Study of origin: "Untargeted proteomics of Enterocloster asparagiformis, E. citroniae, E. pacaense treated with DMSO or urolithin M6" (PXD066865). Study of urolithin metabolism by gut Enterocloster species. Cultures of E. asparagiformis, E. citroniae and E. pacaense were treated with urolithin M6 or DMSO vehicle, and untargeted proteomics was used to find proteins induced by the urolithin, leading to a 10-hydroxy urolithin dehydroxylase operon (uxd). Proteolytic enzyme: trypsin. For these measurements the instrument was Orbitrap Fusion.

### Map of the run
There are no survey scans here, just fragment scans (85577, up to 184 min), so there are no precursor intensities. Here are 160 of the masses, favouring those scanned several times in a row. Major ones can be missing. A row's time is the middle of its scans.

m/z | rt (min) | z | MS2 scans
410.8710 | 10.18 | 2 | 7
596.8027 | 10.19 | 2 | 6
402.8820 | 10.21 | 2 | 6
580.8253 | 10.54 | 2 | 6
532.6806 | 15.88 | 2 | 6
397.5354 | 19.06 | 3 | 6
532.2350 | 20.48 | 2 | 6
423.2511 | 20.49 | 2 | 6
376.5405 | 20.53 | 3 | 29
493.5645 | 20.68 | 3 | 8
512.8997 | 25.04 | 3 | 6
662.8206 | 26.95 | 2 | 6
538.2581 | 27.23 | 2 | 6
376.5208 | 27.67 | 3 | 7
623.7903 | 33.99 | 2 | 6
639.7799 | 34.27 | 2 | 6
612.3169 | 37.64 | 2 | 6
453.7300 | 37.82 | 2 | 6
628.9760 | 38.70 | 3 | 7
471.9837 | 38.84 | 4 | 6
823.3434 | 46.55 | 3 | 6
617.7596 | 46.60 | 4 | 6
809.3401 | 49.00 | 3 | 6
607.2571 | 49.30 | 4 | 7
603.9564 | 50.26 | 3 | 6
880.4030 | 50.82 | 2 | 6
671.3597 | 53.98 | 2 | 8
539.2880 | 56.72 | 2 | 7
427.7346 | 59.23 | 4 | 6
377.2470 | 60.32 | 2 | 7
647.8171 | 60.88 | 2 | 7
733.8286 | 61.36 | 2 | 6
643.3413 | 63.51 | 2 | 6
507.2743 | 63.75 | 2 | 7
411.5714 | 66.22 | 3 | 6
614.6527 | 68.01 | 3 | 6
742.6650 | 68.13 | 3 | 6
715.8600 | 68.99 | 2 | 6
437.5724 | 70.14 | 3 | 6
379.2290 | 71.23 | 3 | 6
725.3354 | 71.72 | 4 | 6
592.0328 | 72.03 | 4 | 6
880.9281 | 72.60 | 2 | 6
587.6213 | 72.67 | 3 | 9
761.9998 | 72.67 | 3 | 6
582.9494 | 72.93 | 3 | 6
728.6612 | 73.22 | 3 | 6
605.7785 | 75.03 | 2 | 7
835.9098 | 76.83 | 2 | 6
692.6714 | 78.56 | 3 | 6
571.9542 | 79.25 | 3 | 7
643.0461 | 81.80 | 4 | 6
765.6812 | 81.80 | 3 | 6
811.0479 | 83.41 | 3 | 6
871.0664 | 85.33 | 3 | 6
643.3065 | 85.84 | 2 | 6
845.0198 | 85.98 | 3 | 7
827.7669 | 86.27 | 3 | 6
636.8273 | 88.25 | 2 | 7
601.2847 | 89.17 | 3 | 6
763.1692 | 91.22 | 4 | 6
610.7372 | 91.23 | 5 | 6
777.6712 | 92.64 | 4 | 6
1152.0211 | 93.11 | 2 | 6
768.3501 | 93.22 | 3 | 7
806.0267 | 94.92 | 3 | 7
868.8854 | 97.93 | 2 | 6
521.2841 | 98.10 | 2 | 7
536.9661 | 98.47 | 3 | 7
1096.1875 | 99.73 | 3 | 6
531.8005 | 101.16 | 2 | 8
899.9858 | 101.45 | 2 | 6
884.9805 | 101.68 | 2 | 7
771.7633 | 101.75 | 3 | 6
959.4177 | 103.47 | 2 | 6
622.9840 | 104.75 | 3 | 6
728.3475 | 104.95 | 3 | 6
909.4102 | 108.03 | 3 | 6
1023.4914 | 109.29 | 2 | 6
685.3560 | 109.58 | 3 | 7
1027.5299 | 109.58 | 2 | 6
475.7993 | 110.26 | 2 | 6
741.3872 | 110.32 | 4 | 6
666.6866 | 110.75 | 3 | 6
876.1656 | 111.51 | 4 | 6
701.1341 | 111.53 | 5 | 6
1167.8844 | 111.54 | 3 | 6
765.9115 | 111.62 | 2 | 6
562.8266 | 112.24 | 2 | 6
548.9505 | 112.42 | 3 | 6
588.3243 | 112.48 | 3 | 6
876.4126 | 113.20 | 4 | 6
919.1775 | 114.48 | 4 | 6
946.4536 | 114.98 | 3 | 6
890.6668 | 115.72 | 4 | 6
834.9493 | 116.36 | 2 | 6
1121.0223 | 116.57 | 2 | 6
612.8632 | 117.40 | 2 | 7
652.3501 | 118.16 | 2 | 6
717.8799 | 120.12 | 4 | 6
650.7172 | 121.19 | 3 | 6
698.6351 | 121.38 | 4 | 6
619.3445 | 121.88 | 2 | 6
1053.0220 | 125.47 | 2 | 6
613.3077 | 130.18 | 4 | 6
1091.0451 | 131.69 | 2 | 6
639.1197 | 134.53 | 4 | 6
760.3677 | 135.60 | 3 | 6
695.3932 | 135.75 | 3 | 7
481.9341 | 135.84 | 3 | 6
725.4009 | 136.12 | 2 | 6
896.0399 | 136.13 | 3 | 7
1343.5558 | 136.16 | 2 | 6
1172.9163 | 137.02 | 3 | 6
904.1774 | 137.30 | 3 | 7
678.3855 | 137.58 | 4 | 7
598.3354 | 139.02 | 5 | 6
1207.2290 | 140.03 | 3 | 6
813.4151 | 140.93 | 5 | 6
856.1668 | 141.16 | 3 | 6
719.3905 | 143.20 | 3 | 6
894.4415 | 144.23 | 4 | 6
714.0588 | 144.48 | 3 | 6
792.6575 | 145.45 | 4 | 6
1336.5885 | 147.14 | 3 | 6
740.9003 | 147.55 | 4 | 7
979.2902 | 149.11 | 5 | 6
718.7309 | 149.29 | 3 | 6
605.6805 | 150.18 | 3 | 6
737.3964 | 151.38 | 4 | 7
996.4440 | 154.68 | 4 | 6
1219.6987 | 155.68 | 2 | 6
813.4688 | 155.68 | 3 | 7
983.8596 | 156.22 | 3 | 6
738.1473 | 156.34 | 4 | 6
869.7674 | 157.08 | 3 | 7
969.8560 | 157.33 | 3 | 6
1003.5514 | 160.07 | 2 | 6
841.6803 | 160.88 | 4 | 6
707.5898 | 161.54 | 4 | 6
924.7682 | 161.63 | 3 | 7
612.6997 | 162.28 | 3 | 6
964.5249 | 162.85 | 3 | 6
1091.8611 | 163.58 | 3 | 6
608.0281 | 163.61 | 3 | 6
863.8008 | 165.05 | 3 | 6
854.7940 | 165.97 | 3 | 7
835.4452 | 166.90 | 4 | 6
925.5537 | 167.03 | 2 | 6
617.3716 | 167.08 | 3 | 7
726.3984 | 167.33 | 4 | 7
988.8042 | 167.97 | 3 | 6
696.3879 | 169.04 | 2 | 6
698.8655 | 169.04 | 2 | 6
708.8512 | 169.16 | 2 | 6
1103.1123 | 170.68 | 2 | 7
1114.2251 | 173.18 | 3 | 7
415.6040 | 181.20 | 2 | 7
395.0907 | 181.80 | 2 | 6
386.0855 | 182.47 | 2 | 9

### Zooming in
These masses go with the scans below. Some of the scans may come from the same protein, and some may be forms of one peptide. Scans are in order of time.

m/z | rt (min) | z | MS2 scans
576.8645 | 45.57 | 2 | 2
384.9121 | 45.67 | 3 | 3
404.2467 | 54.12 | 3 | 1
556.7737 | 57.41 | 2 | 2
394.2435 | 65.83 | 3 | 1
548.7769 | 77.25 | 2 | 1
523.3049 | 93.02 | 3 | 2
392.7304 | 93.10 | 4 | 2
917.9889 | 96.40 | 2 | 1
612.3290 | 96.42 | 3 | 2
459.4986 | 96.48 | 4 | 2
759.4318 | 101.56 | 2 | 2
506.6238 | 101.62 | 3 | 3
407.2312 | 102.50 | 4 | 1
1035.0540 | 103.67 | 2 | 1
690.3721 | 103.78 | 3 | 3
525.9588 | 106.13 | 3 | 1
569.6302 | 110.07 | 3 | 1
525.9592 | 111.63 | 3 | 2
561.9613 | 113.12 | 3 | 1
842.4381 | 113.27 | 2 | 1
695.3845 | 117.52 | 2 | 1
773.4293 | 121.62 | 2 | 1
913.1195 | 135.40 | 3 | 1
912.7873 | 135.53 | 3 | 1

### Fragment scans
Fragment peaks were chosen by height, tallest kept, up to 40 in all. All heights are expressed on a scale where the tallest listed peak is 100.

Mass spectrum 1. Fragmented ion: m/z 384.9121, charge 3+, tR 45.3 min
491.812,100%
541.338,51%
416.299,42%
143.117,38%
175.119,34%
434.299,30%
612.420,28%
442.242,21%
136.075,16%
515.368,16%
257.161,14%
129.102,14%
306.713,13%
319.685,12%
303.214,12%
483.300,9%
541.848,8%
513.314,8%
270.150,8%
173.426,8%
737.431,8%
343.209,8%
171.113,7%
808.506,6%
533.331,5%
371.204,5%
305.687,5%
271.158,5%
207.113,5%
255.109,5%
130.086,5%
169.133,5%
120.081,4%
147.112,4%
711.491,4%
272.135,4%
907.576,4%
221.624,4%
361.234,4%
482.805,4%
Leading candidate: AVDRVPVLKR [firm]
From: Small ribosomal subunit protein uS4 (rpsD, A0A3E2V8H2, Enterocloster citroniae)
What each peak is: [(143.117, "a2"), (171.113, "b2"), (175.119, "y1"), (221.624, "b4^2+"), (271.158, "b5^2+"), (272.135, "int. DR"), (303.214, "y2"), (306.713, "y5^2+"), (319.685, "b6^2+"), (361.234, "y9^3+"), (371.204, "int. VDR"), (416.299, "y3"), (434.299, "y7^2+"), (442.242, "b4"), (482.805, "y8-H2O^2+"), (483.300, "y8-NH3^2+"), (491.812, "y8^2+"), (515.368, "y4"), (612.420, "y5"), (711.491, "y6"), (737.431, "b7")]

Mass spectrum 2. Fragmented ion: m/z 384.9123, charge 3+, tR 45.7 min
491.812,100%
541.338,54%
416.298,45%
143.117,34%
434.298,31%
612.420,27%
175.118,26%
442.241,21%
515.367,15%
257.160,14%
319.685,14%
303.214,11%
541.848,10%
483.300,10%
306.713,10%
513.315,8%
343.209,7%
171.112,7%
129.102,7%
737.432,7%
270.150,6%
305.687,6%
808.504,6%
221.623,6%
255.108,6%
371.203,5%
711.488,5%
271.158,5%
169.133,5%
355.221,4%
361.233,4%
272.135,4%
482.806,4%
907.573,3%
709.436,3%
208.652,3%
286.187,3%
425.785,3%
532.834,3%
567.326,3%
The same precursor as scan 1 and at about the same time. Shared peaks include scan 1's y3, y4, y5, y5^2+, y6, y7^2+, y8^2+ and y9^3+.
Leading candidate: AVDRVPVLKR [firm]
From: Small ribosomal subunit protein uS4 (rpsD, A0A3E2V8H2, Enterocloster citroniae)
What each peak is: [(143.117, "a2"), (171.112, "b2"), (175.118, "y1"), (208.652, "y3^2+"), (221.623, "b4^2+"), (271.158, "b5^2+"), (272.135, "int. DR"), (286.187, "y2-NH3"), (303.214, "y2"), (306.713, "y5^2+"), (319.685, "b6^2+"), (361.233, "y9^3+"), (371.203, "int. VDR"), (416.298, "y3"), (425.785, "y7-NH3^2+"), (434.298, "y7^2+"), (442.241, "b4"), (482.806, "y8-H2O^2+"), (483.300, "y8-NH3^2+"), (491.812, "y8^2+"), (515.367, "y4"), (532.834, "y9-NH3^2+"), (612.420, "y5"), (709.436, "a7"), (711.488, "y6"), (737.432, "b7")]

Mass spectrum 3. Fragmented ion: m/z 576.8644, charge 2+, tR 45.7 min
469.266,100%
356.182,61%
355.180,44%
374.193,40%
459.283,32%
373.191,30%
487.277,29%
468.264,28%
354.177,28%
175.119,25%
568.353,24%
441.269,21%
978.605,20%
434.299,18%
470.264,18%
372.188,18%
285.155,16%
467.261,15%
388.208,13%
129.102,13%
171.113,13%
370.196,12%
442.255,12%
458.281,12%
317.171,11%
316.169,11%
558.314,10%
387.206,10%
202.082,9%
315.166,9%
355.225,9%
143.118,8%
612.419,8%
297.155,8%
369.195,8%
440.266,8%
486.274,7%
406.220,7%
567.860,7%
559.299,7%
The same neutral mass as scan 1, in a different charge state and at about the same time. The peaks in common include scan 1's b2, y1, y5 and y7^2+.
Leading candidate: AVDRVPVLKR [good]
From: Small ribosomal subunit protein uS4 (rpsD, A0A3E2V8H2, Enterocloster citroniae)
What each peak is: [(143.118, "a2"), (171.113, "b2"), (175.119, "y1"), (434.299, "y7^2+"), (567.860, "parent-H2O^2+"), (568.353, "parent-NH3^2+"), (612.419, "y5"), (978.605, "b9")]

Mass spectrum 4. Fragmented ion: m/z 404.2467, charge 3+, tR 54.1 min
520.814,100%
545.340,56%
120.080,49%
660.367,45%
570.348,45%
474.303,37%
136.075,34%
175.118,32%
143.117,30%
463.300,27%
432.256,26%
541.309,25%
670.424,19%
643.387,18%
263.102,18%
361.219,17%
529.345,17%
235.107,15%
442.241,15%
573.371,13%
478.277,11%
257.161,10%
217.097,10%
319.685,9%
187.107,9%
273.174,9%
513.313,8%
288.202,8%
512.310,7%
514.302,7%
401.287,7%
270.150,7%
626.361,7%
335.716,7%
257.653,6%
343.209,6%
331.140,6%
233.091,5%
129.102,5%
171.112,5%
Relative to scan 2, this peptide measures about 58.00 Da heavier. The peaks in common include that scan's b2, b4, b6^2+ and y1. Moved by the same mass, divided by the ion's charge: scan 2's y2 to 361.219, y3 to 474.303, y4 to 573.371, y5 to 670.424, y5^2+ to 335.716.
Leading candidate: AVDRVPVLK[Carboxymethyl]R [fair]
From: Small ribosomal subunit protein uS4 (rpsD, A0A3E2V8H2, Enterocloster citroniae), if the peptide is right
What each peak is: [(143.117, "a2"), (171.112, "b2"), (175.118, "y1"), (319.685, "b6^2+"), (335.716, "y5^2+"), (343.209, "y2-H2O"), (361.219, "y2"), (442.241, "b4"), (463.300, "y7^2+"), (474.303, "y3"), (513.313, "a5"), (520.814, "y8^2+"), (541.309, "b5"), (570.348, "y9^2+"), (573.371, "y4"), (670.424, "y5")]

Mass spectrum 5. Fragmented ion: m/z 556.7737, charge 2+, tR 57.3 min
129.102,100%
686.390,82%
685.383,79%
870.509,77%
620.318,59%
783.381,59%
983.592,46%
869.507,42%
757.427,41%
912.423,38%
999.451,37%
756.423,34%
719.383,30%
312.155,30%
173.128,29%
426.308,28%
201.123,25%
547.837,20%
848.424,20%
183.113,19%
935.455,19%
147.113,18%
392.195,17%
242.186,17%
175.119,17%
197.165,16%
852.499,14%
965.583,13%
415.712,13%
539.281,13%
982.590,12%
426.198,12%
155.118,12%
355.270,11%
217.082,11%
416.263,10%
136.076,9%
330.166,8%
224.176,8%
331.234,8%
Leading candidate: LSEYGM[Oxidation]QLR [firm]
From: Small ribosomal subunit protein uS4 (rpsD, A0A3E2V8H2, Enterocloster citroniae)
What each peak is: [(136.076, "imm(Y)"), (173.128, "a2"), (175.119, "y1"), (183.113, "b2-H2O"), (201.123, "b2"), (312.155, "b3-H2O"), (330.166, "b3"), (392.195, "y6^2+"), (416.263, "y3"), (620.318, "y5"), (719.383, "y6-CH4SO"), (783.381, "y6"), (848.424, "y7-CH4SO"), (912.423, "y7"), (935.455, "y8-CH4SO"), (999.451, "y8")]
Probably mixed in: KLLAPGAEAIK (2+, m/z 555.85): y1 147.113, b2 242.186, y3 331.234, b3 355.270, b4 426.308, y7 685.383, y8 756.423, y9 869.507, y10 982.590

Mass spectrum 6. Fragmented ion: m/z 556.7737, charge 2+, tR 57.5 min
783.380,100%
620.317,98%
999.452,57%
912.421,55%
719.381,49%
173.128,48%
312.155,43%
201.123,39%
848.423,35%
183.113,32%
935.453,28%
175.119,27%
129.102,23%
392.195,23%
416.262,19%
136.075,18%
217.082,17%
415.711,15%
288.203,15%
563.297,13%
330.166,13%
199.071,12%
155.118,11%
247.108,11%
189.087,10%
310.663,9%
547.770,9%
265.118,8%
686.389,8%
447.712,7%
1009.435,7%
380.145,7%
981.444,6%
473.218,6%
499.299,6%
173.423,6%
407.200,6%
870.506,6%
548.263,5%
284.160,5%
The same precursor as scan 5 and at about the same time. The peaks in common include that scan's b3, y1, y3, y5, y6, y6^2+, y7 and y8.
Leading candidate: LSEYGM[Oxidation]QLR [firm]
From: Small ribosomal subunit protein uS4 (rpsD, A0A3E2V8H2, Enterocloster citroniae)
What each peak is: [(136.075, "imm(Y)"), (173.128, "a2"), (175.119, "y1"), (183.113, "b2-H2O"), (189.087, "int. SE-CO"), (199.071, "int. SE-H2O"), (201.123, "b2"), (217.082, "int. SE"), (288.203, "y2"), (310.663, "y5^2+"), (312.155, "b3-H2O"), (330.166, "b3"), (380.145, "int. SEY"), (392.195, "y6^2+"), (416.262, "y3"), (447.712, "y7-H2O^2+"), (499.299, "y4-CH4SO"), (547.770, "parent-H2O^2+"), (548.263, "parent-NH3^2+"), (563.297, "y4"), (620.317, "y5"), (719.381, "y6-CH4SO"), (783.380, "y6"), (848.423, "y7-CH4SO"), (912.421, "y7"), (935.453, "y8-CH4SO"), (981.444, "y8-H2O"), (999.452, "y8")]

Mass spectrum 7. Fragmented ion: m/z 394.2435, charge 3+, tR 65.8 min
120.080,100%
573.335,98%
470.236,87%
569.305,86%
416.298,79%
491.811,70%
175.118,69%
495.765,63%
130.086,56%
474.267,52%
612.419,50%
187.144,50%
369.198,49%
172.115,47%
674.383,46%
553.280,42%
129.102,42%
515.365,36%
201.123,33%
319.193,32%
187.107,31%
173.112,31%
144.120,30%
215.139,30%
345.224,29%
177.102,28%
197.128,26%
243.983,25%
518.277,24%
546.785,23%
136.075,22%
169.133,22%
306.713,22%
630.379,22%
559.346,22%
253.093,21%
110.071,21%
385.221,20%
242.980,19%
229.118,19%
Relative to scan 2, the neutral mass is about 27.99 Da heavier. Recurring here: that scan's y1, y3, y4, y5, y5^2+ and y8^2+. Shifted by that mass: scan 2's b4 to 470.236.
Leading candidate: [Formyl]-AVDRVPVLKR [good]
From: Small ribosomal subunit protein uS4 (rpsD, A0A3E2V8H2, Enterocloster citroniae)
What each peak is: [(175.118, "y1"), (306.713, "y5^2+"), (416.298, "y3"), (470.236, "b4"), (491.811, "y8^2+"), (515.365, "y4"), (569.305, "b5"), (612.419, "y5")]

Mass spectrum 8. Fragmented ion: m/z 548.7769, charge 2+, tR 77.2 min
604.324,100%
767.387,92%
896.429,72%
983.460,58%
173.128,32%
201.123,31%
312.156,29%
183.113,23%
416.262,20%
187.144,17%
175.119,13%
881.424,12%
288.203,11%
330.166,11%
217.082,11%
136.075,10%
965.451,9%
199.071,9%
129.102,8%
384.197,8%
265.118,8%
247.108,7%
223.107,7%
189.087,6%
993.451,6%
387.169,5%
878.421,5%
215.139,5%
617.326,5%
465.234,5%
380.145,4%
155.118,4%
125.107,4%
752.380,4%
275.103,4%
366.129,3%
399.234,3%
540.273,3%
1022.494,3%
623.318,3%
Compared with scan 5, the neutral mass is about 15.99 Da lighter. The peaks in common include that scan's b2, b3, y1 and y3. Shifted by that mass, divided by the ion's charge: that scan's y5 to 604.324, y6 to 767.387, y6^2+ to 384.197, y7 to 896.429, y8 to 983.460.
Leading candidate: LSEYGMQLR [firm]
From: Small ribosomal subunit protein uS4 (rpsD, A0A3E2V8H2, Enterocloster citroniae)
What each peak is: [(136.075, "imm(Y)"), (173.128, "a2"), (175.119, "y1"), (183.113, "b2-H2O"), (189.087, "int. SE-CO"), (199.071, "int. SE-H2O"), (201.123, "b2"), (217.082, "int. SE"), (288.203, "y2"), (312.156, "b3-H2O"), (330.166, "b3"), (380.145, "int. SEY"), (384.197, "y6^2+"), (399.234, "y3-NH3"), (416.262, "y3"), (604.324, "y5"), (767.387, "y6"), (878.421, "y7-H2O"), (896.429, "y7"), (965.451, "y8-H2O"), (983.460, "y8")]

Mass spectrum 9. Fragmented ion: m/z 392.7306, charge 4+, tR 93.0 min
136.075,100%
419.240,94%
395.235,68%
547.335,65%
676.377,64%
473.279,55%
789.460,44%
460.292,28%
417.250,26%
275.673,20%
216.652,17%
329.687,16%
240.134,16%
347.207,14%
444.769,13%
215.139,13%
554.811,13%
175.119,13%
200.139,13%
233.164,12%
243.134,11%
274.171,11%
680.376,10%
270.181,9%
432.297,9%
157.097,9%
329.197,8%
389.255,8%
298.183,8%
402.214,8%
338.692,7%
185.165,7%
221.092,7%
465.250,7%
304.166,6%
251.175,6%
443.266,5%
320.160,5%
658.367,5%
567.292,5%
Leading candidate: AKFIYGVLEKPFR [firm]
From: Small ribosomal subunit protein uS4 (rpsD, A0A3E2V8H2, Enterocloster citroniae)
What each peak is: [(136.075, "imm(Y)"), (157.097, "int. GV"), (175.119, "y1"), (200.139, "b2"), (215.139, "int. LE-CO"), (221.092, "int. YG"), (243.134, "int. LE"), (270.181, "int. GVL"), (274.171, "y4^2+"), (320.160, "int. YGV"), (329.197, "b3-H2O"), (329.687, "y5-H2O^2+"), (338.692, "y5^2+"), (347.207, "b3"), (389.255, "int. KFI"), (395.235, "y6^2+"), (402.214, "y3-NH3"), (419.240, "y3"), (432.297, "a4"), (443.266, "b4-NH3"), (444.769, "y7^2+"), (460.292, "b4"), (473.279, "y8^2+"), (547.335, "y4"), (554.811, "y9^2+"), (658.367, "y5-H2O"), (676.377, "y5"), (680.376, "b6"), (789.460, "y6")]

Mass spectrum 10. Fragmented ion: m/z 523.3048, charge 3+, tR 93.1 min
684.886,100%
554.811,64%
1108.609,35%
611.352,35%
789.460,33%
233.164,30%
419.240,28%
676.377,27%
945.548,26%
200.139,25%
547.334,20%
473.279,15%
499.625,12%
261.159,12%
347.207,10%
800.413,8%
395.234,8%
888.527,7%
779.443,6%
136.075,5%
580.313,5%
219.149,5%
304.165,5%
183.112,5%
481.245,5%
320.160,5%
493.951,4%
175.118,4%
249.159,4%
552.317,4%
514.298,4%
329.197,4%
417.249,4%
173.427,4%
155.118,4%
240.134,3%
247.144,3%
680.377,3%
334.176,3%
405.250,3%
Same neutral mass as scan 9, in a different charge state and at about the same time. The peaks in common include scan 9's y1, y3, y4, y5, y6, y6^2+, y8^2+ and y9^2+.
Leading candidate: AKFIYGVLEKPFR [firm]
From: Small ribosomal subunit protein uS4 (rpsD, A0A3E2V8H2, Enterocloster citroniae)
What each peak is: [(136.075, "imm(Y)"), (175.118, "y1"), (183.112, "b2-NH3"), (200.139, "b2"), (233.164, "int. FI-CO"), (261.159, "int. FI"), (320.160, "int. YGV"), (329.197, "b3-H2O"), (334.176, "int. IYG"), (347.207, "b3"), (395.234, "y6^2+"), (419.240, "y3"), (473.279, "y8^2+"), (481.245, "int. FIYG"), (499.625, "y12^3+"), (547.334, "y4"), (552.317, "int. KFIY"), (554.811, "y9^2+"), (611.352, "y10^2+"), (676.377, "y5"), (680.377, "b6"), (684.886, "y11^2+"), (779.443, "b7"), (789.460, "y6"), (888.527, "y7"), (945.548, "y8"), (1108.609, "y9")]

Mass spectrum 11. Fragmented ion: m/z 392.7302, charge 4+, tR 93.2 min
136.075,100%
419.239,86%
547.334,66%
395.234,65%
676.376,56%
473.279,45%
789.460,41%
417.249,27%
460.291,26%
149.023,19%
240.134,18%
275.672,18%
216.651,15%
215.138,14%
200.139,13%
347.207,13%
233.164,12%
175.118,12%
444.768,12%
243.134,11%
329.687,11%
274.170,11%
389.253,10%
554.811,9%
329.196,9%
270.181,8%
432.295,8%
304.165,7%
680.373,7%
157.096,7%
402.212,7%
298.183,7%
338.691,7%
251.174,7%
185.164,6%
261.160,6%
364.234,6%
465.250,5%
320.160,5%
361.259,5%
The same neutral mass as scan 10, in a different charge state and at about the same time. The peaks in common include scan 10's y1, y3, y4, y5, y6, y6^2+, y8^2+ and y9^2+.
Leading candidate: AKFIYGVLEKPFR [firm]
From: Small ribosomal subunit protein uS4 (rpsD, A0A3E2V8H2, Enterocloster citroniae)
What each peak is: [(136.075, "imm(Y)"), (157.096, "int. GV"), (175.118, "y1"), (200.139, "b2"), (215.138, "int. LE-CO"), (233.164, "int. FI-CO"), (243.134, "int. LE"), (261.160, "int. FI"), (270.181, "int. GVL"), (274.170, "y4^2+"), (320.160, "int. YGV"), (329.196, "b3-H2O"), (329.687, "y5-H2O^2+"), (338.691, "y5^2+"), (347.207, "b3"), (389.253, "int. KFI"), (395.234, "y6^2+"), (402.212, "y3-NH3"), (419.239, "y3"), (432.295, "a4"), (444.768, "y7^2+"), (460.291, "b4"), (473.279, "y8^2+"), (547.334, "y4"), (554.811, "y9^2+"), (676.376, "y5"), (680.373, "b6"), (789.460, "y6")]

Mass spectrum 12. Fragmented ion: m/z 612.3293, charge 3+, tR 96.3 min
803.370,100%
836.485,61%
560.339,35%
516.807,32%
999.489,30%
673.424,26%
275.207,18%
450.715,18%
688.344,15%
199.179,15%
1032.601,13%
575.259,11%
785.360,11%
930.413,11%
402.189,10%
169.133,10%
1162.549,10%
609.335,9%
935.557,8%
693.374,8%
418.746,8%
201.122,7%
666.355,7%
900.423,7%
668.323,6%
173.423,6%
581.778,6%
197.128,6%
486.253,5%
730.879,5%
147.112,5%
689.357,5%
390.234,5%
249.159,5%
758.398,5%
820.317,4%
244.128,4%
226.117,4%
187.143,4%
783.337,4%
Leading candidate: C[+58.0055]RSLGLDPVYLGIDKK [good]
From: Small ribosomal subunit protein uS4 (rpsD, A0A3E2V8H2, Enterocloster citroniae)
What each peak is: [(147.112, "y1"), (169.133, "int. PV-CO"), (197.128, "int. PV"), (201.122, "int. SL"), (244.128, "int. DK"), (275.207, "y2"), (390.234, "y3"), (402.189, "b7^2+"), (418.746, "y7^2+"), (450.715, "b8^2+"), (516.807, "y9^2+"), (560.339, "y5"), (575.259, "b5"), (581.778, "b10^2+"), (673.424, "y6"), (688.344, "b6"), (785.360, "b7-H2O"), (803.370, "b7"), (836.485, "y7"), (900.423, "b8"), (935.557, "y8"), (999.489, "b9"), (1032.601, "y9"), (1162.549, "b10")]

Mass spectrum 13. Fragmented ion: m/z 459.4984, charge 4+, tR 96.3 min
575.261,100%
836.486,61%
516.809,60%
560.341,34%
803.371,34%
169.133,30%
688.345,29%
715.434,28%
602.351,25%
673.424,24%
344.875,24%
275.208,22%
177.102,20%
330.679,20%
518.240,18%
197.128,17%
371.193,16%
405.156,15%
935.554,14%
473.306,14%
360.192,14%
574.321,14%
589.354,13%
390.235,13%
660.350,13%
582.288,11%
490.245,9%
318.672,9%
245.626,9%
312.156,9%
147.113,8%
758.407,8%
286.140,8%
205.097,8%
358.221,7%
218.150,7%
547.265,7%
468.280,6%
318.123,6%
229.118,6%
The same neutral mass as scan 12, at another charge and at about the same time. Shared peaks include scan 12's y1, y2, y3, y5, y6, y7, y8 and y9^2+.
Leading candidate: C[+58.0055]RSLGLDPVYLGIDKK [good]
From: Small ribosomal subunit protein uS4 (rpsD, A0A3E2V8H2, Enterocloster citroniae)
What each peak is: [(147.113, "y1"), (169.133, "int. PV-CO"), (197.128, "int. PV"), (229.118, "int. LD"), (275.208, "y2"), (286.140, "int. GLD"), (312.156, "int. DPV"), (318.123, "b2"), (344.875, "y9^3+"), (360.192, "int. PVY"), (390.235, "y3"), (405.156, "b3"), (468.280, "y8^2+"), (490.245, "a4"), (516.809, "y9^2+"), (518.240, "b4"), (547.265, "a5"), (560.341, "y5"), (574.321, "y10^2+"), (575.261, "b5"), (660.350, "a6"), (673.424, "y6"), (688.345, "b6"), (803.371, "b7"), (836.486, "y7"), (935.554, "y8")]

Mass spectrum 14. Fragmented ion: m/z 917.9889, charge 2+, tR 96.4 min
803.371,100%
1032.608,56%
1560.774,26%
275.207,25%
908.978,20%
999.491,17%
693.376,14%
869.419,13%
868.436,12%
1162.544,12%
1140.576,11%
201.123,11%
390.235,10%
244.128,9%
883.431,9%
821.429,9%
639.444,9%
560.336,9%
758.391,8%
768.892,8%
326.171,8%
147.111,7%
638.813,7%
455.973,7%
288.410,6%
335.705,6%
Same neutral mass as scan 13, in a different charge state and at about the same time. Shared peaks include scan 13's b7, y1, y2, y3 and y5.
Leading candidate: C[+58.0055]RSLGLDPVYLGIDKK [good]
From: Small ribosomal subunit protein uS4 (rpsD, A0A3E2V8H2, Enterocloster citroniae)
What each peak is: [(147.111, "y1"), (201.123, "int. SL"), (244.128, "int. DK"), (275.207, "y2"), (326.171, "int. LDP"), (390.235, "y3"), (560.336, "y5"), (803.371, "b7"), (908.978, "parent-H2O^2+"), (999.491, "b9"), (1032.608, "y9"), (1162.544, "b10"), (1560.774, "b14")]

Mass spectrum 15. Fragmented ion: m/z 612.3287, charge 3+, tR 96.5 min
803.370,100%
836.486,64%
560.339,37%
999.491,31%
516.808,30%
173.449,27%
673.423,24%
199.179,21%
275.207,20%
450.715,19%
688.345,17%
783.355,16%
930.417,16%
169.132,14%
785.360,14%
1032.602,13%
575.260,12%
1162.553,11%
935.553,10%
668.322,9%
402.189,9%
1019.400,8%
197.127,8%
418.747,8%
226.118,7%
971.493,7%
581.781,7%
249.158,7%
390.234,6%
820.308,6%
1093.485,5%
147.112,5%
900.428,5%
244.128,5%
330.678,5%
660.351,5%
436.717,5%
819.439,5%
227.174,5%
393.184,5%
Same neutral mass as scan 13, at another charge and at about the same time. Recurring here: that scan's y1, y2, y3, y5, y6, y7, y8 and y9^2+.
Leading candidate: C[+58.0055]RSLGLDPVYLGIDKK [good]
From: Small ribosomal subunit protein uS4 (rpsD, A0A3E2V8H2, Enterocloster citroniae)
What each peak is: [(147.112, "y1"), (169.132, "int. PV-CO"), (197.127, "int. PV"), (244.128, "int. DK"), (275.207, "y2"), (390.234, "y3"), (393.184, "b7-H2O^2+"), (402.189, "b7^2+"), (418.747, "y7^2+"), (450.715, "b8^2+"), (516.808, "y9^2+"), (560.339, "y5"), (575.260, "b5"), (581.781, "b10^2+"), (660.351, "a6"), (673.423, "y6"), (688.345, "b6"), (785.360, "b7-H2O"), (803.370, "b7"), (836.486, "y7"), (900.428, "b8"), (935.553, "y8"), (971.493, "a9"), (999.491, "b9"), (1032.602, "y9"), (1162.553, "b10")]

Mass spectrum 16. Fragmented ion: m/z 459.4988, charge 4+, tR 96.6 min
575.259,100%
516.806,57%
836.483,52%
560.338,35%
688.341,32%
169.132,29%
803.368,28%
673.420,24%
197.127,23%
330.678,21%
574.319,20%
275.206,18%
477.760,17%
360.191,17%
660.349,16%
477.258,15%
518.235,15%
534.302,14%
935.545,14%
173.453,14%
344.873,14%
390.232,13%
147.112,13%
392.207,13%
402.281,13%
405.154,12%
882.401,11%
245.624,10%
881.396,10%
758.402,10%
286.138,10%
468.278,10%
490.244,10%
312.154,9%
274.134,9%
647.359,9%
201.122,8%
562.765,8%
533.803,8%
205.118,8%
Same neutral mass as scan 12, at another charge and at about the same time. The peaks in common include scan 12's y1, y2, y3, y5, y6, y7, y8 and y9^2+.
Leading candidate: C[+58.0055]RSLGLDPVYLGIDKK [good]
From: Small ribosomal subunit protein uS4 (rpsD, A0A3E2V8H2, Enterocloster citroniae)
What each peak is: [(147.112, "y1"), (169.132, "int. PV-CO"), (197.127, "int. PV"), (201.122, "int. SL"), (275.206, "y2"), (286.138, "int. GLD"), (312.154, "int. DPV"), (344.873, "y9^3+"), (360.191, "int. PVY"), (390.232, "y3"), (405.154, "b3"), (468.278, "y8^2+"), (490.244, "a4"), (516.806, "y9^2+"), (518.235, "b4"), (560.338, "y5"), (574.319, "y10^2+"), (575.259, "b5"), (660.349, "a6"), (673.420, "y6"), (688.341, "b6"), (803.368, "b7"), (836.483, "y7"), (882.401, "b8-H2O"), (935.545, "y8")]

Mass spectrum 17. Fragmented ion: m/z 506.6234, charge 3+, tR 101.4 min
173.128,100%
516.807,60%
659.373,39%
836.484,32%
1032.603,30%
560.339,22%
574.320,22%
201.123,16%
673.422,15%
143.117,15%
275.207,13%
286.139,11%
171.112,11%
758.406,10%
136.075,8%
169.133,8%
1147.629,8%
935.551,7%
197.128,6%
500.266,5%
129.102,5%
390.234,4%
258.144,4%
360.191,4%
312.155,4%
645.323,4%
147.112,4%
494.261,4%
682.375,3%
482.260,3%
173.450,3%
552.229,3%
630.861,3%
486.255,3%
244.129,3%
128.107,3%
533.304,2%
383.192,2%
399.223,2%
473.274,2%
Compared with scan 14, the neutral mass is about 317.11 Da lighter. Recurring here: scan 14's y1, y2, y3, y5 and y9. Shifted by that mass: scan 14's b7 to 486.255 (b5 here), b9 to 682.375 (b7 here).
Leading candidate: SLGLDPVYLGIDKK [firm]
From: Small ribosomal subunit protein uS4 (rpsD, A0A3E2V8H2, Enterocloster citroniae)
What each peak is: [(129.102, "y1-H2O"), (136.075, "imm(Y)"), (143.117, "int. LG-CO"), (147.112, "y1"), (169.133, "int. PV-CO"), (171.112, "int. LG"), (173.128, "a2"), (197.128, "int. PV"), (201.123, "b2"), (244.129, "int. DK"), (258.144, "b3"), (275.207, "y2"), (286.139, "int. GLD"), (312.155, "int. DPV"), (360.191, "int. PVY"), (383.192, "int. GLDP"), (390.234, "y3"), (399.223, "int. LGLD"), (473.274, "int. PVYL"), (486.255, "b5"), (516.807, "y9^2+"), (560.339, "y5"), (574.320, "y10^2+"), (630.861, "y11^2+"), (659.373, "y12^2+"), (673.422, "y6"), (682.375, "b7"), (836.484, "y7"), (935.551, "y8"), (1032.603, "y9"), (1147.629, "y10")]

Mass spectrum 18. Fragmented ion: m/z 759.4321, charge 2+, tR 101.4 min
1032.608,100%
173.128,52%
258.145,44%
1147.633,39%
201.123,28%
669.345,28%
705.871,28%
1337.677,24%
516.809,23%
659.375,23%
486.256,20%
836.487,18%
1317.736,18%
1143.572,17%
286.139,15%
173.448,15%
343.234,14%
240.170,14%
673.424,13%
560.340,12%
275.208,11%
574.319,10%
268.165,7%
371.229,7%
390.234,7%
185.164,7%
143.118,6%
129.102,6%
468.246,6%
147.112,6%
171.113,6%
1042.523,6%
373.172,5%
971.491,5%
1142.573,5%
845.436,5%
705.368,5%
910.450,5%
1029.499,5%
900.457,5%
Same neutral mass as scan 17, in a different charge state and at about the same time. Shared peaks include that scan's y5, y6, y7, y9, y9^2+, y10, y10^2+ and y12^2+.
Leading candidate: SLGLDPVYLGIDKK [firm]
From: Small ribosomal subunit protein uS4 (rpsD, A0A3E2V8H2, Enterocloster citroniae)
What each peak is: [(129.102, "y1-H2O"), (143.118, "int. LG-CO"), (147.112, "y1"), (171.113, "int. LG"), (173.128, "a2"), (201.123, "b2"), (258.145, "b3"), (275.208, "y2"), (286.139, "int. GLD"), (343.234, "a4"), (371.229, "b4"), (390.234, "y3"), (468.246, "b5-H2O"), (486.256, "b5"), (516.809, "y9^2+"), (560.340, "y5"), (574.319, "y10^2+"), (659.375, "y12^2+"), (673.424, "y6"), (836.487, "y7"), (845.436, "b8"), (1032.608, "y9"), (1147.633, "y10"), (1317.736, "y12")]

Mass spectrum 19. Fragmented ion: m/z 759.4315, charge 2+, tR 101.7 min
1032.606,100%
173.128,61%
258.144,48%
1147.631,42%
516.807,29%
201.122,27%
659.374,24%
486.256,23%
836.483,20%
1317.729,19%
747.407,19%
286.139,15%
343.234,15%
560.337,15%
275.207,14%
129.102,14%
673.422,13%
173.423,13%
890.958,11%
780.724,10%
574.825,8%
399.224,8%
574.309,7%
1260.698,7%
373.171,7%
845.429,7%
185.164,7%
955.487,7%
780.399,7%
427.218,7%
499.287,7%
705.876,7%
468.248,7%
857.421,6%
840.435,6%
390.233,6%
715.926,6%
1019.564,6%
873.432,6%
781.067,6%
Same neutral mass as scan 17, in a different charge state and at about the same time. Shared peaks include that scan's y3, y5, y6, y7, y9, y9^2+, y10 and y12^2+.
Leading candidate: SLGLDPVYLGIDKK [firm]
From: Small ribosomal subunit protein uS4 (rpsD, A0A3E2V8H2, Enterocloster citroniae)
What each peak is: [(129.102, "y1-H2O"), (173.128, "a2"), (201.122, "b2"), (258.144, "b3"), (275.207, "y2"), (286.139, "int. GLD"), (390.233, "y3"), (399.224, "int. LGLD"), (468.248, "b5-H2O"), (486.256, "b5"), (516.807, "y9^2+"), (560.337, "y5"), (659.374, "y12^2+"), (673.422, "y6"), (836.483, "y7"), (845.429, "b8"), (1032.606, "y9"), (1147.631, "y10"), (1260.698, "y11"), (1317.729, "y12")]

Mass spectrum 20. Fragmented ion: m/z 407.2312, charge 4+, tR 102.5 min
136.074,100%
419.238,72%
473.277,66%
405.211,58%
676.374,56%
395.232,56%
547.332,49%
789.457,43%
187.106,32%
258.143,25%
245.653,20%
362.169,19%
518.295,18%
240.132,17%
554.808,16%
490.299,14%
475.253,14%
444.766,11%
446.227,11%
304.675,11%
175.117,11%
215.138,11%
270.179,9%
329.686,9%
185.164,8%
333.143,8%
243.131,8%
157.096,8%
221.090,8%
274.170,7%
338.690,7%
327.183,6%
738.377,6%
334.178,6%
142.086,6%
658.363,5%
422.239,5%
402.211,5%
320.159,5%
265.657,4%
Against scan 9, this peptide measures about 58.00 Da heavier. Recurring here: that scan's y4^2+, y5, y5^2+, y6, y6^2+, y7^2+, y8^2+ and y9^2+. Moved by the same mass: scan 9's b2 to 258.143, b3 to 405.211, b4 to 518.295, b6 to 738.377.
Leading candidate: AK[Carboxymethyl]FIYGVLEKPFR [fair]
From: Small ribosomal subunit protein uS4 (rpsD, A0A3E2V8H2, Enterocloster citroniae), if the peptide is right
What each peak is: [(136.074, "imm(Y)"), (157.096, "int. GV"), (175.117, "y1"), (215.138, "int. LE-CO"), (221.090, "int. YG"), (240.132, "b2-H2O"), (243.131, "int. LE"), (258.143, "b2"), (265.657, "y4-NH3^2+"), (270.179, "int. GVL"), (274.170, "y4^2+"), (320.159, "int. YGV"), (329.686, "y5-H2O^2+"), (338.690, "y5^2+"), (395.232, "y6^2+"), (402.211, "y3-NH3"), (405.211, "b3"), (419.238, "y3"), (444.766, "y7^2+"), (473.277, "y8^2+"), (490.299, "a4"), (518.295, "b4"), (547.332, "y4"), (554.808, "y9^2+"), (658.363, "y5-H2O"), (676.374, "y5"), (738.377, "b6"), (789.457, "y6")]

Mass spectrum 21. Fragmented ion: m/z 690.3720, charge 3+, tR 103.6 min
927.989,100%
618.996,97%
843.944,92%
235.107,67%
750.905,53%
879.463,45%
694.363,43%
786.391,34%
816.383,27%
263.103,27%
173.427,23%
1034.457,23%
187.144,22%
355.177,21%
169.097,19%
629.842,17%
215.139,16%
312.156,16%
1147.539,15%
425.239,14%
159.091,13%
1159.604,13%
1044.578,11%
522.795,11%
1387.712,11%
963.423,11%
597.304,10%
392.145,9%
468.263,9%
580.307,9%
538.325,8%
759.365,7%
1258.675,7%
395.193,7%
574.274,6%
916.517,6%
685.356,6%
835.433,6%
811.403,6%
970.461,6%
Leading candidate: LTPAWLEVDQENLRGTVK [firm]
From: a variant or close relative of Small ribosomal subunit protein uS4 (rpsD, A0A3E2V8H2, Enterocloster citroniae)
What each peak is: [(159.091, "imm(W)"), (169.097, "int. PA"), (187.144, "a2"), (215.139, "b2"), (355.177, "int. PAW"), (468.263, "int. PAWL"), (522.795, "y9^2+"), (580.307, "y10^2+"), (597.304, "int. PAWLE"), (618.996, "y16^3+"), (629.842, "y11^2+"), (685.356, "y12-H2O^2+"), (694.363, "y12^2+"), (750.905, "y13^2+"), (835.433, "y14-NH3^2+"), (843.944, "y14^2+"), (879.463, "y15^2+"), (916.517, "y8"), (927.989, "y16^2+"), (1044.578, "y9"), (1159.604, "y10"), (1258.675, "y11"), (1387.712, "y12")]

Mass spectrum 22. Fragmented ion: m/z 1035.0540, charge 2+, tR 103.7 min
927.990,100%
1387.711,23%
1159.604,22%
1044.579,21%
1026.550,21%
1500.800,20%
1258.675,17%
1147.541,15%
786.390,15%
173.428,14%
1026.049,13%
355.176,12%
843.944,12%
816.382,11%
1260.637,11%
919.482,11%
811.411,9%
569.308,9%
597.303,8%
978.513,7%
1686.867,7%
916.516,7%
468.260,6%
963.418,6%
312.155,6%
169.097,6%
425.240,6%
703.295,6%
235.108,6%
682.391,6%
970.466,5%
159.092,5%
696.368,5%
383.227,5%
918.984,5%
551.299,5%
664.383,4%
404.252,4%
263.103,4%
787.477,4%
The same neutral mass as scan 21, at another charge and at about the same time. Recurring here: that scan's y8, y9, y10, y11, y12, y14^2+ and y16^2+.
Leading candidate: LTPAWLEVDQENLRGTVK [firm]
From: a variant or close relative of Small ribosomal subunit protein uS4 (rpsD, A0A3E2V8H2, Enterocloster citroniae)
What each peak is: [(159.092, "imm(W)"), (169.097, "int. PA"), (355.176, "int. PAW"), (383.227, "b4"), (404.252, "y4"), (468.260, "int. PAWL"), (551.299, "b5-H2O"), (569.308, "b5"), (597.303, "int. PAWLE"), (664.383, "b6-H2O"), (682.391, "b6"), (696.368, "int. PAWLEV"), (787.477, "y7"), (843.944, "y14^2+"), (916.516, "y8"), (918.984, "y16-H2O^2+"), (919.482, "y16-NH3^2+"), (927.990, "y16^2+"), (978.513, "y17^2+"), (1026.049, "parent-H2O^2+"), (1026.550, "parent-NH3^2+"), (1044.579, "y9"), (1159.604, "y10"), (1258.675, "y11"), (1387.711, "y12"), (1500.800, "y13"), (1686.867, "y14")]

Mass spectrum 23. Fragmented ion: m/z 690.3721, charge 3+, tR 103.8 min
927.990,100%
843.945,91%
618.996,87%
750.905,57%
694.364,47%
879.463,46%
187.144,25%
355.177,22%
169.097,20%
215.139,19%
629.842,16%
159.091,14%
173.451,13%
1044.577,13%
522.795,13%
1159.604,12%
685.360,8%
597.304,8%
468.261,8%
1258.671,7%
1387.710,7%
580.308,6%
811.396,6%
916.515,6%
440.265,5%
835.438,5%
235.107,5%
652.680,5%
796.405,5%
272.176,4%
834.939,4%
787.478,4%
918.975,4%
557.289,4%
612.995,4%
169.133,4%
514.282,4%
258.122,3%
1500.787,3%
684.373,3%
The same precursor as scan 21 and at about the same time. Recurring here: that scan's y11^2+, y12, y12^2+, y13^2+, y14^2+, y15^2+, y16^2+ and y16^3+.
Leading candidate: LTPAWLEVDQENLRGTVK [firm]
From: a variant or close relative of Small ribosomal subunit protein uS4 (rpsD, A0A3E2V8H2, Enterocloster citroniae)
What each peak is: [(159.091, "imm(W)"), (169.097, "int. PA"), (187.144, "a2"), (215.139, "b2"), (258.122, "int. AW"), (355.177, "int. PAW"), (468.261, "int. PAWL"), (514.282, "y9-NH3^2+"), (522.795, "y9^2+"), (580.308, "y10^2+"), (597.304, "int. PAWLE"), (618.996, "y16^3+"), (629.842, "y11^2+"), (652.680, "y17^3+"), (684.373, "parent-H2O^3+"), (685.360, "y12-H2O^2+"), (694.364, "y12^2+"), (750.905, "y13^2+"), (787.478, "y7"), (834.939, "y14-H2O^2+"), (835.438, "y14-NH3^2+"), (843.945, "y14^2+"), (879.463, "y15^2+"), (916.515, "y8"), (918.975, "y16-H2O^2+"), (927.990, "y16^2+"), (1044.577, "y9"), (1159.604, "y10"), (1258.671, "y11"), (1387.710, "y12"), (1500.787, "y13")]

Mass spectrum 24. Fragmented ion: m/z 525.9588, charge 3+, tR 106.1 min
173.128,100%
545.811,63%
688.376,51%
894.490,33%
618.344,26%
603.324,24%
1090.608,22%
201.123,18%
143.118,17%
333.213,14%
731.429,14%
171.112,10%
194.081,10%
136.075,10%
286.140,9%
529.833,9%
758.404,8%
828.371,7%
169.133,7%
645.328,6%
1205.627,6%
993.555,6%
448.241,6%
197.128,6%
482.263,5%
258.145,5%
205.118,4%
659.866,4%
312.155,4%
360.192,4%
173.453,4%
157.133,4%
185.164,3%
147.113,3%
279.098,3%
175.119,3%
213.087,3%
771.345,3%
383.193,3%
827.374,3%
Leading candidate: SLGLDPVYLGIDK[Carboxymethyl]K [tentative]; or SLGLDPVYLGIDKK[Carboxymethyl] [speculative]
Same sequence; the site is what is uncertain.
From: Small ribosomal subunit protein uS4 (rpsD, A0A3E2V8H2, Enterocloster citroniae), if the peptide is right
What each peak is, assuming the first: [(136.075, "imm(Y)"), (143.118, "int. LG-CO"), (147.113, "y1"), (169.133, "int. PV-CO"), (171.112, "int. LG"), (173.128, "a2"), (197.128, "int. PV"), (201.123, "b2"), (213.087, "int. DP"), (258.145, "b3"), (286.140, "int. GLD"), (312.155, "int. DPV"), (333.213, "y2"), (360.192, "int. PVY"), (383.193, "int. GLDP"), (448.241, "y3"), (545.811, "y9^2+"), (603.324, "y10^2+"), (618.344, "y5"), (659.866, "y11^2+"), (688.376, "y12^2+"), (731.429, "y6"), (894.490, "y7"), (993.555, "y8"), (1090.608, "y9")]

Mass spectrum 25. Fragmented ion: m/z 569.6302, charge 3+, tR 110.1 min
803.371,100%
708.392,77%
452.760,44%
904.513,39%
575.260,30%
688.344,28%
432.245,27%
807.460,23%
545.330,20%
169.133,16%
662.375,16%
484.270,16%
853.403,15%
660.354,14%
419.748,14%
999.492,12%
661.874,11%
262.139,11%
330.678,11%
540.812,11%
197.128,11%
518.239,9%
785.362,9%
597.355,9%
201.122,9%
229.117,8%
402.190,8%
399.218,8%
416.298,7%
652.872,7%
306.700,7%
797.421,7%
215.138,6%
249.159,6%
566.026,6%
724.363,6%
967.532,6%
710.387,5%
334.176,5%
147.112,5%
Against scan 14, this peptide measures about 128.09 Da lighter. Shared peaks include scan 14's b7, b9 and y1. Shifted by that mass: scan 14's y3 to 262.139 (y2 here), y5 to 432.245 (y4 here), y9 to 904.513 (y8 here).
Leading candidate: C[+58.0055]RSLGLDPVYLGIDK [good]
From: Small ribosomal subunit protein uS4 (rpsD, A0A3E2V8H2, Enterocloster citroniae)
What each peak is: [(147.112, "y1"), (169.133, "int. PV-CO"), (197.128, "int. PV"), (201.122, "int. SL"), (229.117, "int. LD"), (262.139, "y2"), (334.176, "int. YLG"), (402.190, "b7^2+"), (432.245, "y4"), (452.760, "y8^2+"), (518.239, "b4"), (545.330, "y5"), (575.260, "b5"), (688.344, "b6"), (708.392, "y6"), (785.362, "b7-H2O"), (803.371, "b7"), (807.460, "y7"), (904.513, "y8"), (999.492, "b9")]

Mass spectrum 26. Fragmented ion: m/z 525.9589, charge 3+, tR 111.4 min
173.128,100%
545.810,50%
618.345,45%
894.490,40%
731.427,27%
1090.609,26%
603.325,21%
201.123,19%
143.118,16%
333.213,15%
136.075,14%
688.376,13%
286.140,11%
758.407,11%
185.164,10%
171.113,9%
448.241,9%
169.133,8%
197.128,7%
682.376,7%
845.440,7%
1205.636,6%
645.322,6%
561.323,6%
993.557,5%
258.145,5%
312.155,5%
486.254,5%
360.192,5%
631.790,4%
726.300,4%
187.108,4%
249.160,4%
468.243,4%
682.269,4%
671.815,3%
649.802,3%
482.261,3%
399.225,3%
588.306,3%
Compared with scan 18, this peptide measures about 58.01 Da heavier. The peaks in common include that scan's b2, b3, b5 and b8. Moved by the same mass: that scan's y2 to 333.213, y3 to 448.241, y5 to 618.345, y6 to 731.427, y7 to 894.490.
Leading candidate: SLGLDPVYLGIDKK[Carboxymethyl] [tentative]; or SLGLDPVYLGIDK[Carboxymethyl]K [speculative]
Same sequence; the site is what is uncertain.
From: Small ribosomal subunit protein uS4 (rpsD, A0A3E2V8H2, Enterocloster citroniae), if the peptide is right
What each peak is, assuming the first: [(136.075, "imm(Y)"), (143.118, "int. LG-CO"), (169.133, "int. PV-CO"), (171.113, "int. LG"), (173.128, "a2"), (187.108, "y1-H2O"), (197.128, "int. PV"), (201.123, "b2"), (258.145, "b3"), (286.140, "int. GLD"), (312.155, "int. DPV"), (333.213, "y2"), (360.192, "int. PVY"), (399.225, "int. LGLD"), (448.241, "y3"), (468.243, "b5-H2O"), (486.254, "b5"), (545.810, "y9^2+"), (561.323, "y4"), (603.325, "y10^2+"), (618.345, "y5"), (682.376, "b7"), (688.376, "y12^2+"), (731.427, "y6"), (845.440, "b8"), (894.490, "y7"), (993.557, "y8"), (1090.609, "y9"), (1205.636, "y10")]

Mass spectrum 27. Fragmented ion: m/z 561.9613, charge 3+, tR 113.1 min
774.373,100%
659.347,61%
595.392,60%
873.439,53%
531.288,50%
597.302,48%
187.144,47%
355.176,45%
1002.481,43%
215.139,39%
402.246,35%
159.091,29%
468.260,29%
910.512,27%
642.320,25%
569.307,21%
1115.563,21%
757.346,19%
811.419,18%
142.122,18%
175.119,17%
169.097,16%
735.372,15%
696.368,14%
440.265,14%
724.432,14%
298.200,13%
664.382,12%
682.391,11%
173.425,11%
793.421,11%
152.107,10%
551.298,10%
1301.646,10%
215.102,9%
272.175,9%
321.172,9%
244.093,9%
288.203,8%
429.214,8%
Relative to scan 22, the neutral mass is about 385.23 Da lighter. The peaks in common include scan 22's b5 and b6. Shifted by that mass: scan 22's y7 to 402.246 (y3 here), y8 to 531.288 (y4 here), y9 to 659.347 (y5 here), y10 to 774.373 (y6 here), y11 to 873.439 (y7 here).
Leading candidate: LTPAWLEVDQENLR [firm]
From: a variant or close relative of Small ribosomal subunit protein uS4 (rpsD, A0A3E2V8H2, Enterocloster citroniae)
What each peak is: [(159.091, "imm(W)"), (169.097, "int. PA"), (175.119, "y1"), (187.144, "a2"), (215.102, "int. VD"), (215.139, "b2"), (244.093, "int. DQ"), (288.203, "y2"), (321.172, "y5-H2O^2+"), (355.176, "int. PAW"), (402.246, "y3"), (429.214, "int. WLE"), (468.260, "int. PAWL"), (531.288, "y4"), (551.298, "b5-H2O"), (569.307, "b5"), (597.302, "int. PAWLE"), (642.320, "y5-NH3"), (659.347, "y5"), (664.382, "b6-H2O"), (682.391, "b6"), (696.368, "int. PAWLEV"), (735.372, "y12^2+"), (757.346, "y6-NH3"), (774.373, "y6"), (793.421, "b7-H2O"), (873.439, "y7"), (1002.481, "y8"), (1115.563, "y9"), (1301.646, "y10")]

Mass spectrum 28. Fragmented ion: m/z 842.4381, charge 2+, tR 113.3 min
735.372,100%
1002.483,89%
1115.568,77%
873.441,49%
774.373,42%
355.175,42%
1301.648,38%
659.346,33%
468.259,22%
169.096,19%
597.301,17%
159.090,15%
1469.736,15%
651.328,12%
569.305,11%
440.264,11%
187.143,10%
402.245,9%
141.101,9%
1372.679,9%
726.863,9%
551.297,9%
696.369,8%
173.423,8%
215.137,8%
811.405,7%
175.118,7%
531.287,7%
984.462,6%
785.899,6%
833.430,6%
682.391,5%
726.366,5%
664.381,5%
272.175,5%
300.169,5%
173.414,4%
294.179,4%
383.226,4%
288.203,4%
The same neutral mass as scan 27, in a different charge state and at about the same time. Recurring here: that scan's y4, y5, y6, y7, y8, y9, y10 and y12^2+.
Leading candidate: LTPAWLEVDQENLR [firm]
From: a variant or close relative of Small ribosomal subunit protein uS4 (rpsD, A0A3E2V8H2, Enterocloster citroniae)
What each peak is: [(141.101, "int. PA-CO"), (159.090, "imm(W)"), (169.096, "int. PA"), (175.118, "y1"), (187.143, "a2"), (215.137, "b2"), (272.175, "int. WL-CO"), (288.203, "y2"), (294.179, "b3-H2O"), (300.169, "int. WL"), (355.175, "int. PAW"), (383.226, "b4"), (402.245, "y3"), (468.259, "int. PAWL"), (531.287, "y4"), (551.297, "b5-H2O"), (569.305, "b5"), (597.301, "int. PAWLE"), (651.328, "y10^2+"), (659.346, "y5"), (664.381, "b6-H2O"), (682.391, "b6"), (696.369, "int. PAWLEV"), (726.366, "y12-H2O^2+"), (726.863, "y12-NH3^2+"), (735.372, "y12^2+"), (774.373, "y6"), (785.899, "y13^2+"), (833.430, "parent-H2O^2+"), (873.441, "y7"), (1002.483, "y8"), (1115.568, "y9"), (1301.648, "y10"), (1372.679, "y11"), (1469.736, "y12")]

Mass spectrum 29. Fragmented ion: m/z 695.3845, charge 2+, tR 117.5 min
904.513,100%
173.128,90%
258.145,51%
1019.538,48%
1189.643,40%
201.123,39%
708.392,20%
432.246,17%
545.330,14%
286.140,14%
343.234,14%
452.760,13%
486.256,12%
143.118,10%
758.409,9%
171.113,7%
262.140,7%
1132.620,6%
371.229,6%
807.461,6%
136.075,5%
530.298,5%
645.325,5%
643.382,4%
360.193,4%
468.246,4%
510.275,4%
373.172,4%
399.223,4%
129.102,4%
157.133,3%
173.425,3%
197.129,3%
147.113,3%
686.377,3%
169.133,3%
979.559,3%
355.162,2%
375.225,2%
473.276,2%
Compared with scan 17, the neutral mass is about 128.09 Da lighter. Shared peaks include scan 17's b2, b3, b5 and y1. Moved by the same mass: that scan's y3 to 262.140 (y2 here), y5 to 432.246 (y4 here), y6 to 545.330 (y5 here), y7 to 708.392 (y6 here), y8 to 807.461 (y7 here).
Leading candidate: SLGLDPVYLGIDK [firm]
From: Small ribosomal subunit protein uS4 (rpsD, A0A3E2V8H2, Enterocloster citroniae)
What each peak is: [(129.102, "y1-H2O"), (136.075, "imm(Y)"), (143.118, "int. LG-CO"), (147.113, "y1"), (169.133, "int. PV-CO"), (171.113, "int. LG"), (173.128, "a2"), (197.129, "int. PV"), (201.123, "b2"), (258.145, "b3"), (262.140, "y2"), (286.140, "int. GLD"), (343.234, "a4"), (360.193, "int. PVY"), (371.229, "b4"), (375.225, "y3"), (399.223, "int. LGLD"), (432.246, "y4"), (452.760, "y8^2+"), (468.246, "b5-H2O"), (473.276, "int. PVYL"), (486.256, "b5"), (510.275, "y9^2+"), (530.298, "int. PVYLG"), (545.330, "y5"), (643.382, "int. PVYLGI"), (686.377, "parent-H2O^2+"), (708.392, "y6"), (807.461, "y7"), (904.513, "y8"), (1019.538, "y9"), (1132.620, "y10"), (1189.643, "y11")]

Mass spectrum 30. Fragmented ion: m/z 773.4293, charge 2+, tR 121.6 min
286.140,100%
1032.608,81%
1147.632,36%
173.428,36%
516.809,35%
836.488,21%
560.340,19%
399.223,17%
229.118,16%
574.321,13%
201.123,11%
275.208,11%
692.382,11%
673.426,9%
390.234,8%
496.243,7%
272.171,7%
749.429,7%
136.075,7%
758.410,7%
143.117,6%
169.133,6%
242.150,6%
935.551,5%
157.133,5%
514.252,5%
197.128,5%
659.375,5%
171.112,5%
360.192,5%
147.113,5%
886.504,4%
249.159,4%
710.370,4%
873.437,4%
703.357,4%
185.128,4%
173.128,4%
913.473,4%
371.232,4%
Against scan 18, the neutral mass is about 27.99 Da heavier. Recurring here: scan 18's y5, y6, y7, y9, y9^2+, y10, y10^2+ and y12^2+. Moved by the same mass: scan 18's b2 to 229.118, b3 to 286.140, b4 to 399.223, b5 to 514.252, b8 to 873.437.
Leading candidate: [Formyl]-SLGLDPVYLGIDKK [tentative]; or S[Formyl]LGLDPVYLGIDKK [speculative]
Same sequence; the site is what is uncertain.
From: Small ribosomal subunit protein uS4 (rpsD, A0A3E2V8H2, Enterocloster citroniae)
What each peak is, assuming the first: [(136.075, "imm(Y)"), (143.117, "int. LG-CO"), (147.113, "y1"), (169.133, "int. PV-CO"), (171.112, "int. LG"), (197.128, "int. PV"), (201.123, "a2"), (229.118, "b2"), (275.208, "y2"), (286.140, "b3"), (360.192, "int. PVY"), (390.234, "y3"), (399.223, "b4"), (496.243, "b5-H2O"), (514.252, "b5"), (516.809, "y9^2+"), (560.340, "y5"), (574.321, "y10^2+"), (659.375, "y12^2+"), (673.426, "y6"), (710.370, "b7"), (836.488, "y7"), (873.437, "b8"), (935.551, "y8"), (1032.608, "y9"), (1147.632, "y10")]

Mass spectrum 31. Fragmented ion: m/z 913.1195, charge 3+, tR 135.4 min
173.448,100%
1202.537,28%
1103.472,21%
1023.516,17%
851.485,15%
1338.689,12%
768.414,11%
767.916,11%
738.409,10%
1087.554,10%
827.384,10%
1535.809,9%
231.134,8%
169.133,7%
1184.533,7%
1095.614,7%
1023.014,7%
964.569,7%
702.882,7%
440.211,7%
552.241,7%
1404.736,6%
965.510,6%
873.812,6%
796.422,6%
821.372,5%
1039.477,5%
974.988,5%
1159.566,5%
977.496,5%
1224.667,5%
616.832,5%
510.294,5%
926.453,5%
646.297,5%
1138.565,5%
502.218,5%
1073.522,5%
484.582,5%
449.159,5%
Leading candidate: EM[Oxidation]PTRDEIDVPVNEMLIVELYSK selected as M+1 [good]
From: a variant or close relative of Small ribosomal subunit protein uS4 (rpsD, A0A3E2V8H2, Enterocloster citroniae)
What each peak is: [(510.294, "y4"), (552.241, "b9^2+"), (738.409, "y6"), (767.916, "y13^2+"), (768.414, "y13^2+ isotope"), (821.372, "b14^2+"), (851.485, "y7"), (964.569, "y8"), (1039.477, "b9-CH4SO"), (1095.614, "y9"), (1103.472, "b9"), (1184.533, "b10-H2O"), (1202.537, "b10"), (1224.667, "y10"), (1338.689, "y11")]

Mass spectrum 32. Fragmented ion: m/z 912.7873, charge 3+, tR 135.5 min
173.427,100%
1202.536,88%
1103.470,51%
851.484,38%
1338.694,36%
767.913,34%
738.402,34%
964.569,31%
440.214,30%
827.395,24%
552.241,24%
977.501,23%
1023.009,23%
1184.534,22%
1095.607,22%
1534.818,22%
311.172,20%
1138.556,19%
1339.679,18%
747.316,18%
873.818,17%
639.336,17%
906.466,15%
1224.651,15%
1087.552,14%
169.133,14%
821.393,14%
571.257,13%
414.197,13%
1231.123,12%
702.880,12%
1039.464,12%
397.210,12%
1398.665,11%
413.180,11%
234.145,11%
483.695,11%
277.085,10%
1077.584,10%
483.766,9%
Leading candidate: EM[Oxidation]PTRDEIDVPVNEMLIVELYSK [firm]
From: a variant or close relative of Small ribosomal subunit protein uS4 (rpsD, A0A3E2V8H2, Enterocloster citroniae)
What each peak is: [(234.145, "y2"), (277.085, "b2"), (311.172, "int. PVN"), (397.210, "y3"), (440.214, "int. PVNE"), (552.241, "b9^2+"), (571.257, "int. PVNEM"), (639.336, "y5"), (738.402, "y6"), (767.913, "y13^2+"), (851.484, "y7"), (964.569, "y8"), (1039.464, "b9-CH4SO"), (1095.607, "y9"), (1103.470, "b9"), (1184.534, "b10-H2O"), (1202.536, "b10"), (1224.651, "y10"), (1338.694, "y11"), (1398.665, "b12"), (1534.818, "y13")]

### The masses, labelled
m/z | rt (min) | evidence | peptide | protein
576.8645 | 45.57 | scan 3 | AVDRVPVLKR | rpsD
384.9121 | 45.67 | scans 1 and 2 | AVDRVPVLKR | rpsD
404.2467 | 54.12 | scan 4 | AVDRVPVLK[Carboxymethyl]R (uncertain) | rpsD, if the peptide is right
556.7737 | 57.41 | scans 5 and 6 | LSEYGM[Oxidation]QLR | rpsD
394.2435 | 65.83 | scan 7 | [Formyl]-AVDRVPVLKR | rpsD
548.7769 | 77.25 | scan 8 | LSEYGMQLR | rpsD
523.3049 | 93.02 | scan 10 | AKFIYGVLEKPFR | rpsD
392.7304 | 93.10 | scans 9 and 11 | AKFIYGVLEKPFR | rpsD
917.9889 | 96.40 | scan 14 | C[+58.0055]RSLGLDPVYLGIDKK | rpsD
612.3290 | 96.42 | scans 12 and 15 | C[+58.0055]RSLGLDPVYLGIDKK | rpsD
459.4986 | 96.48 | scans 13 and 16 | C[+58.0055]RSLGLDPVYLGIDKK | rpsD
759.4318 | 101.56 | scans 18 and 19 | SLGLDPVYLGIDKK | rpsD
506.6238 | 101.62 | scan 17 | SLGLDPVYLGIDKK | rpsD
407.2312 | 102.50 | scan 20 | AK[Carboxymethyl]FIYGVLEKPFR (uncertain) | rpsD, if the peptide is right
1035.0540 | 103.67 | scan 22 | LTPAWLEVDQENLRGTVK | a variant or close relative of rpsD
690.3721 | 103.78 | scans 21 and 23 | LTPAWLEVDQENLRGTVK | a variant or close relative of rpsD
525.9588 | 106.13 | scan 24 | SLGLDPVYLGIDK[Carboxymethyl]K (only a guess) | rpsD, if the peptide is right
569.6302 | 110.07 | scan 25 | C[+58.0055]RSLGLDPVYLGIDK | rpsD
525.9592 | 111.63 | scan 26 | SLGLDPVYLGIDKK[Carboxymethyl] (uncertain) | rpsD, if the peptide is right
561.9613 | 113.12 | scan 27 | LTPAWLEVDQENLR | a variant or close relative of rpsD
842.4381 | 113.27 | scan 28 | LTPAWLEVDQENLR | a variant or close relative of rpsD
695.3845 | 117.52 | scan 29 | SLGLDPVYLGIDK | rpsD
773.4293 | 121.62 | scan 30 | [Formyl]-SLGLDPVYLGIDKK (site uncertain) | rpsD
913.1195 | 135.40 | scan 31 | EM[Oxidation]PTRDEIDVPVNEMLIVELYSK selected as M+1 | a variant or close relative of rpsD
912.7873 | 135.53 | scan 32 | EM[Oxidation]PTRDEIDVPVNEMLIVELYSK | a variant or close relative of rpsD

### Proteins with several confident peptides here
- Scans 1, 2, 3, 5, 6, 7, 8, 9, 10, 11, 12, 13, 14, 15, 16, 17, 18, 19, 21, 22, 23, 25, 27, 28, 29, 30, 31 and 32: 10 peptides of Small ribosomal subunit protein uS4 (rpsD, A0A3E2V8H2, Enterocloster citroniae) or of its close relatives. Scans 4, 20, 24 and 26 may belong here too.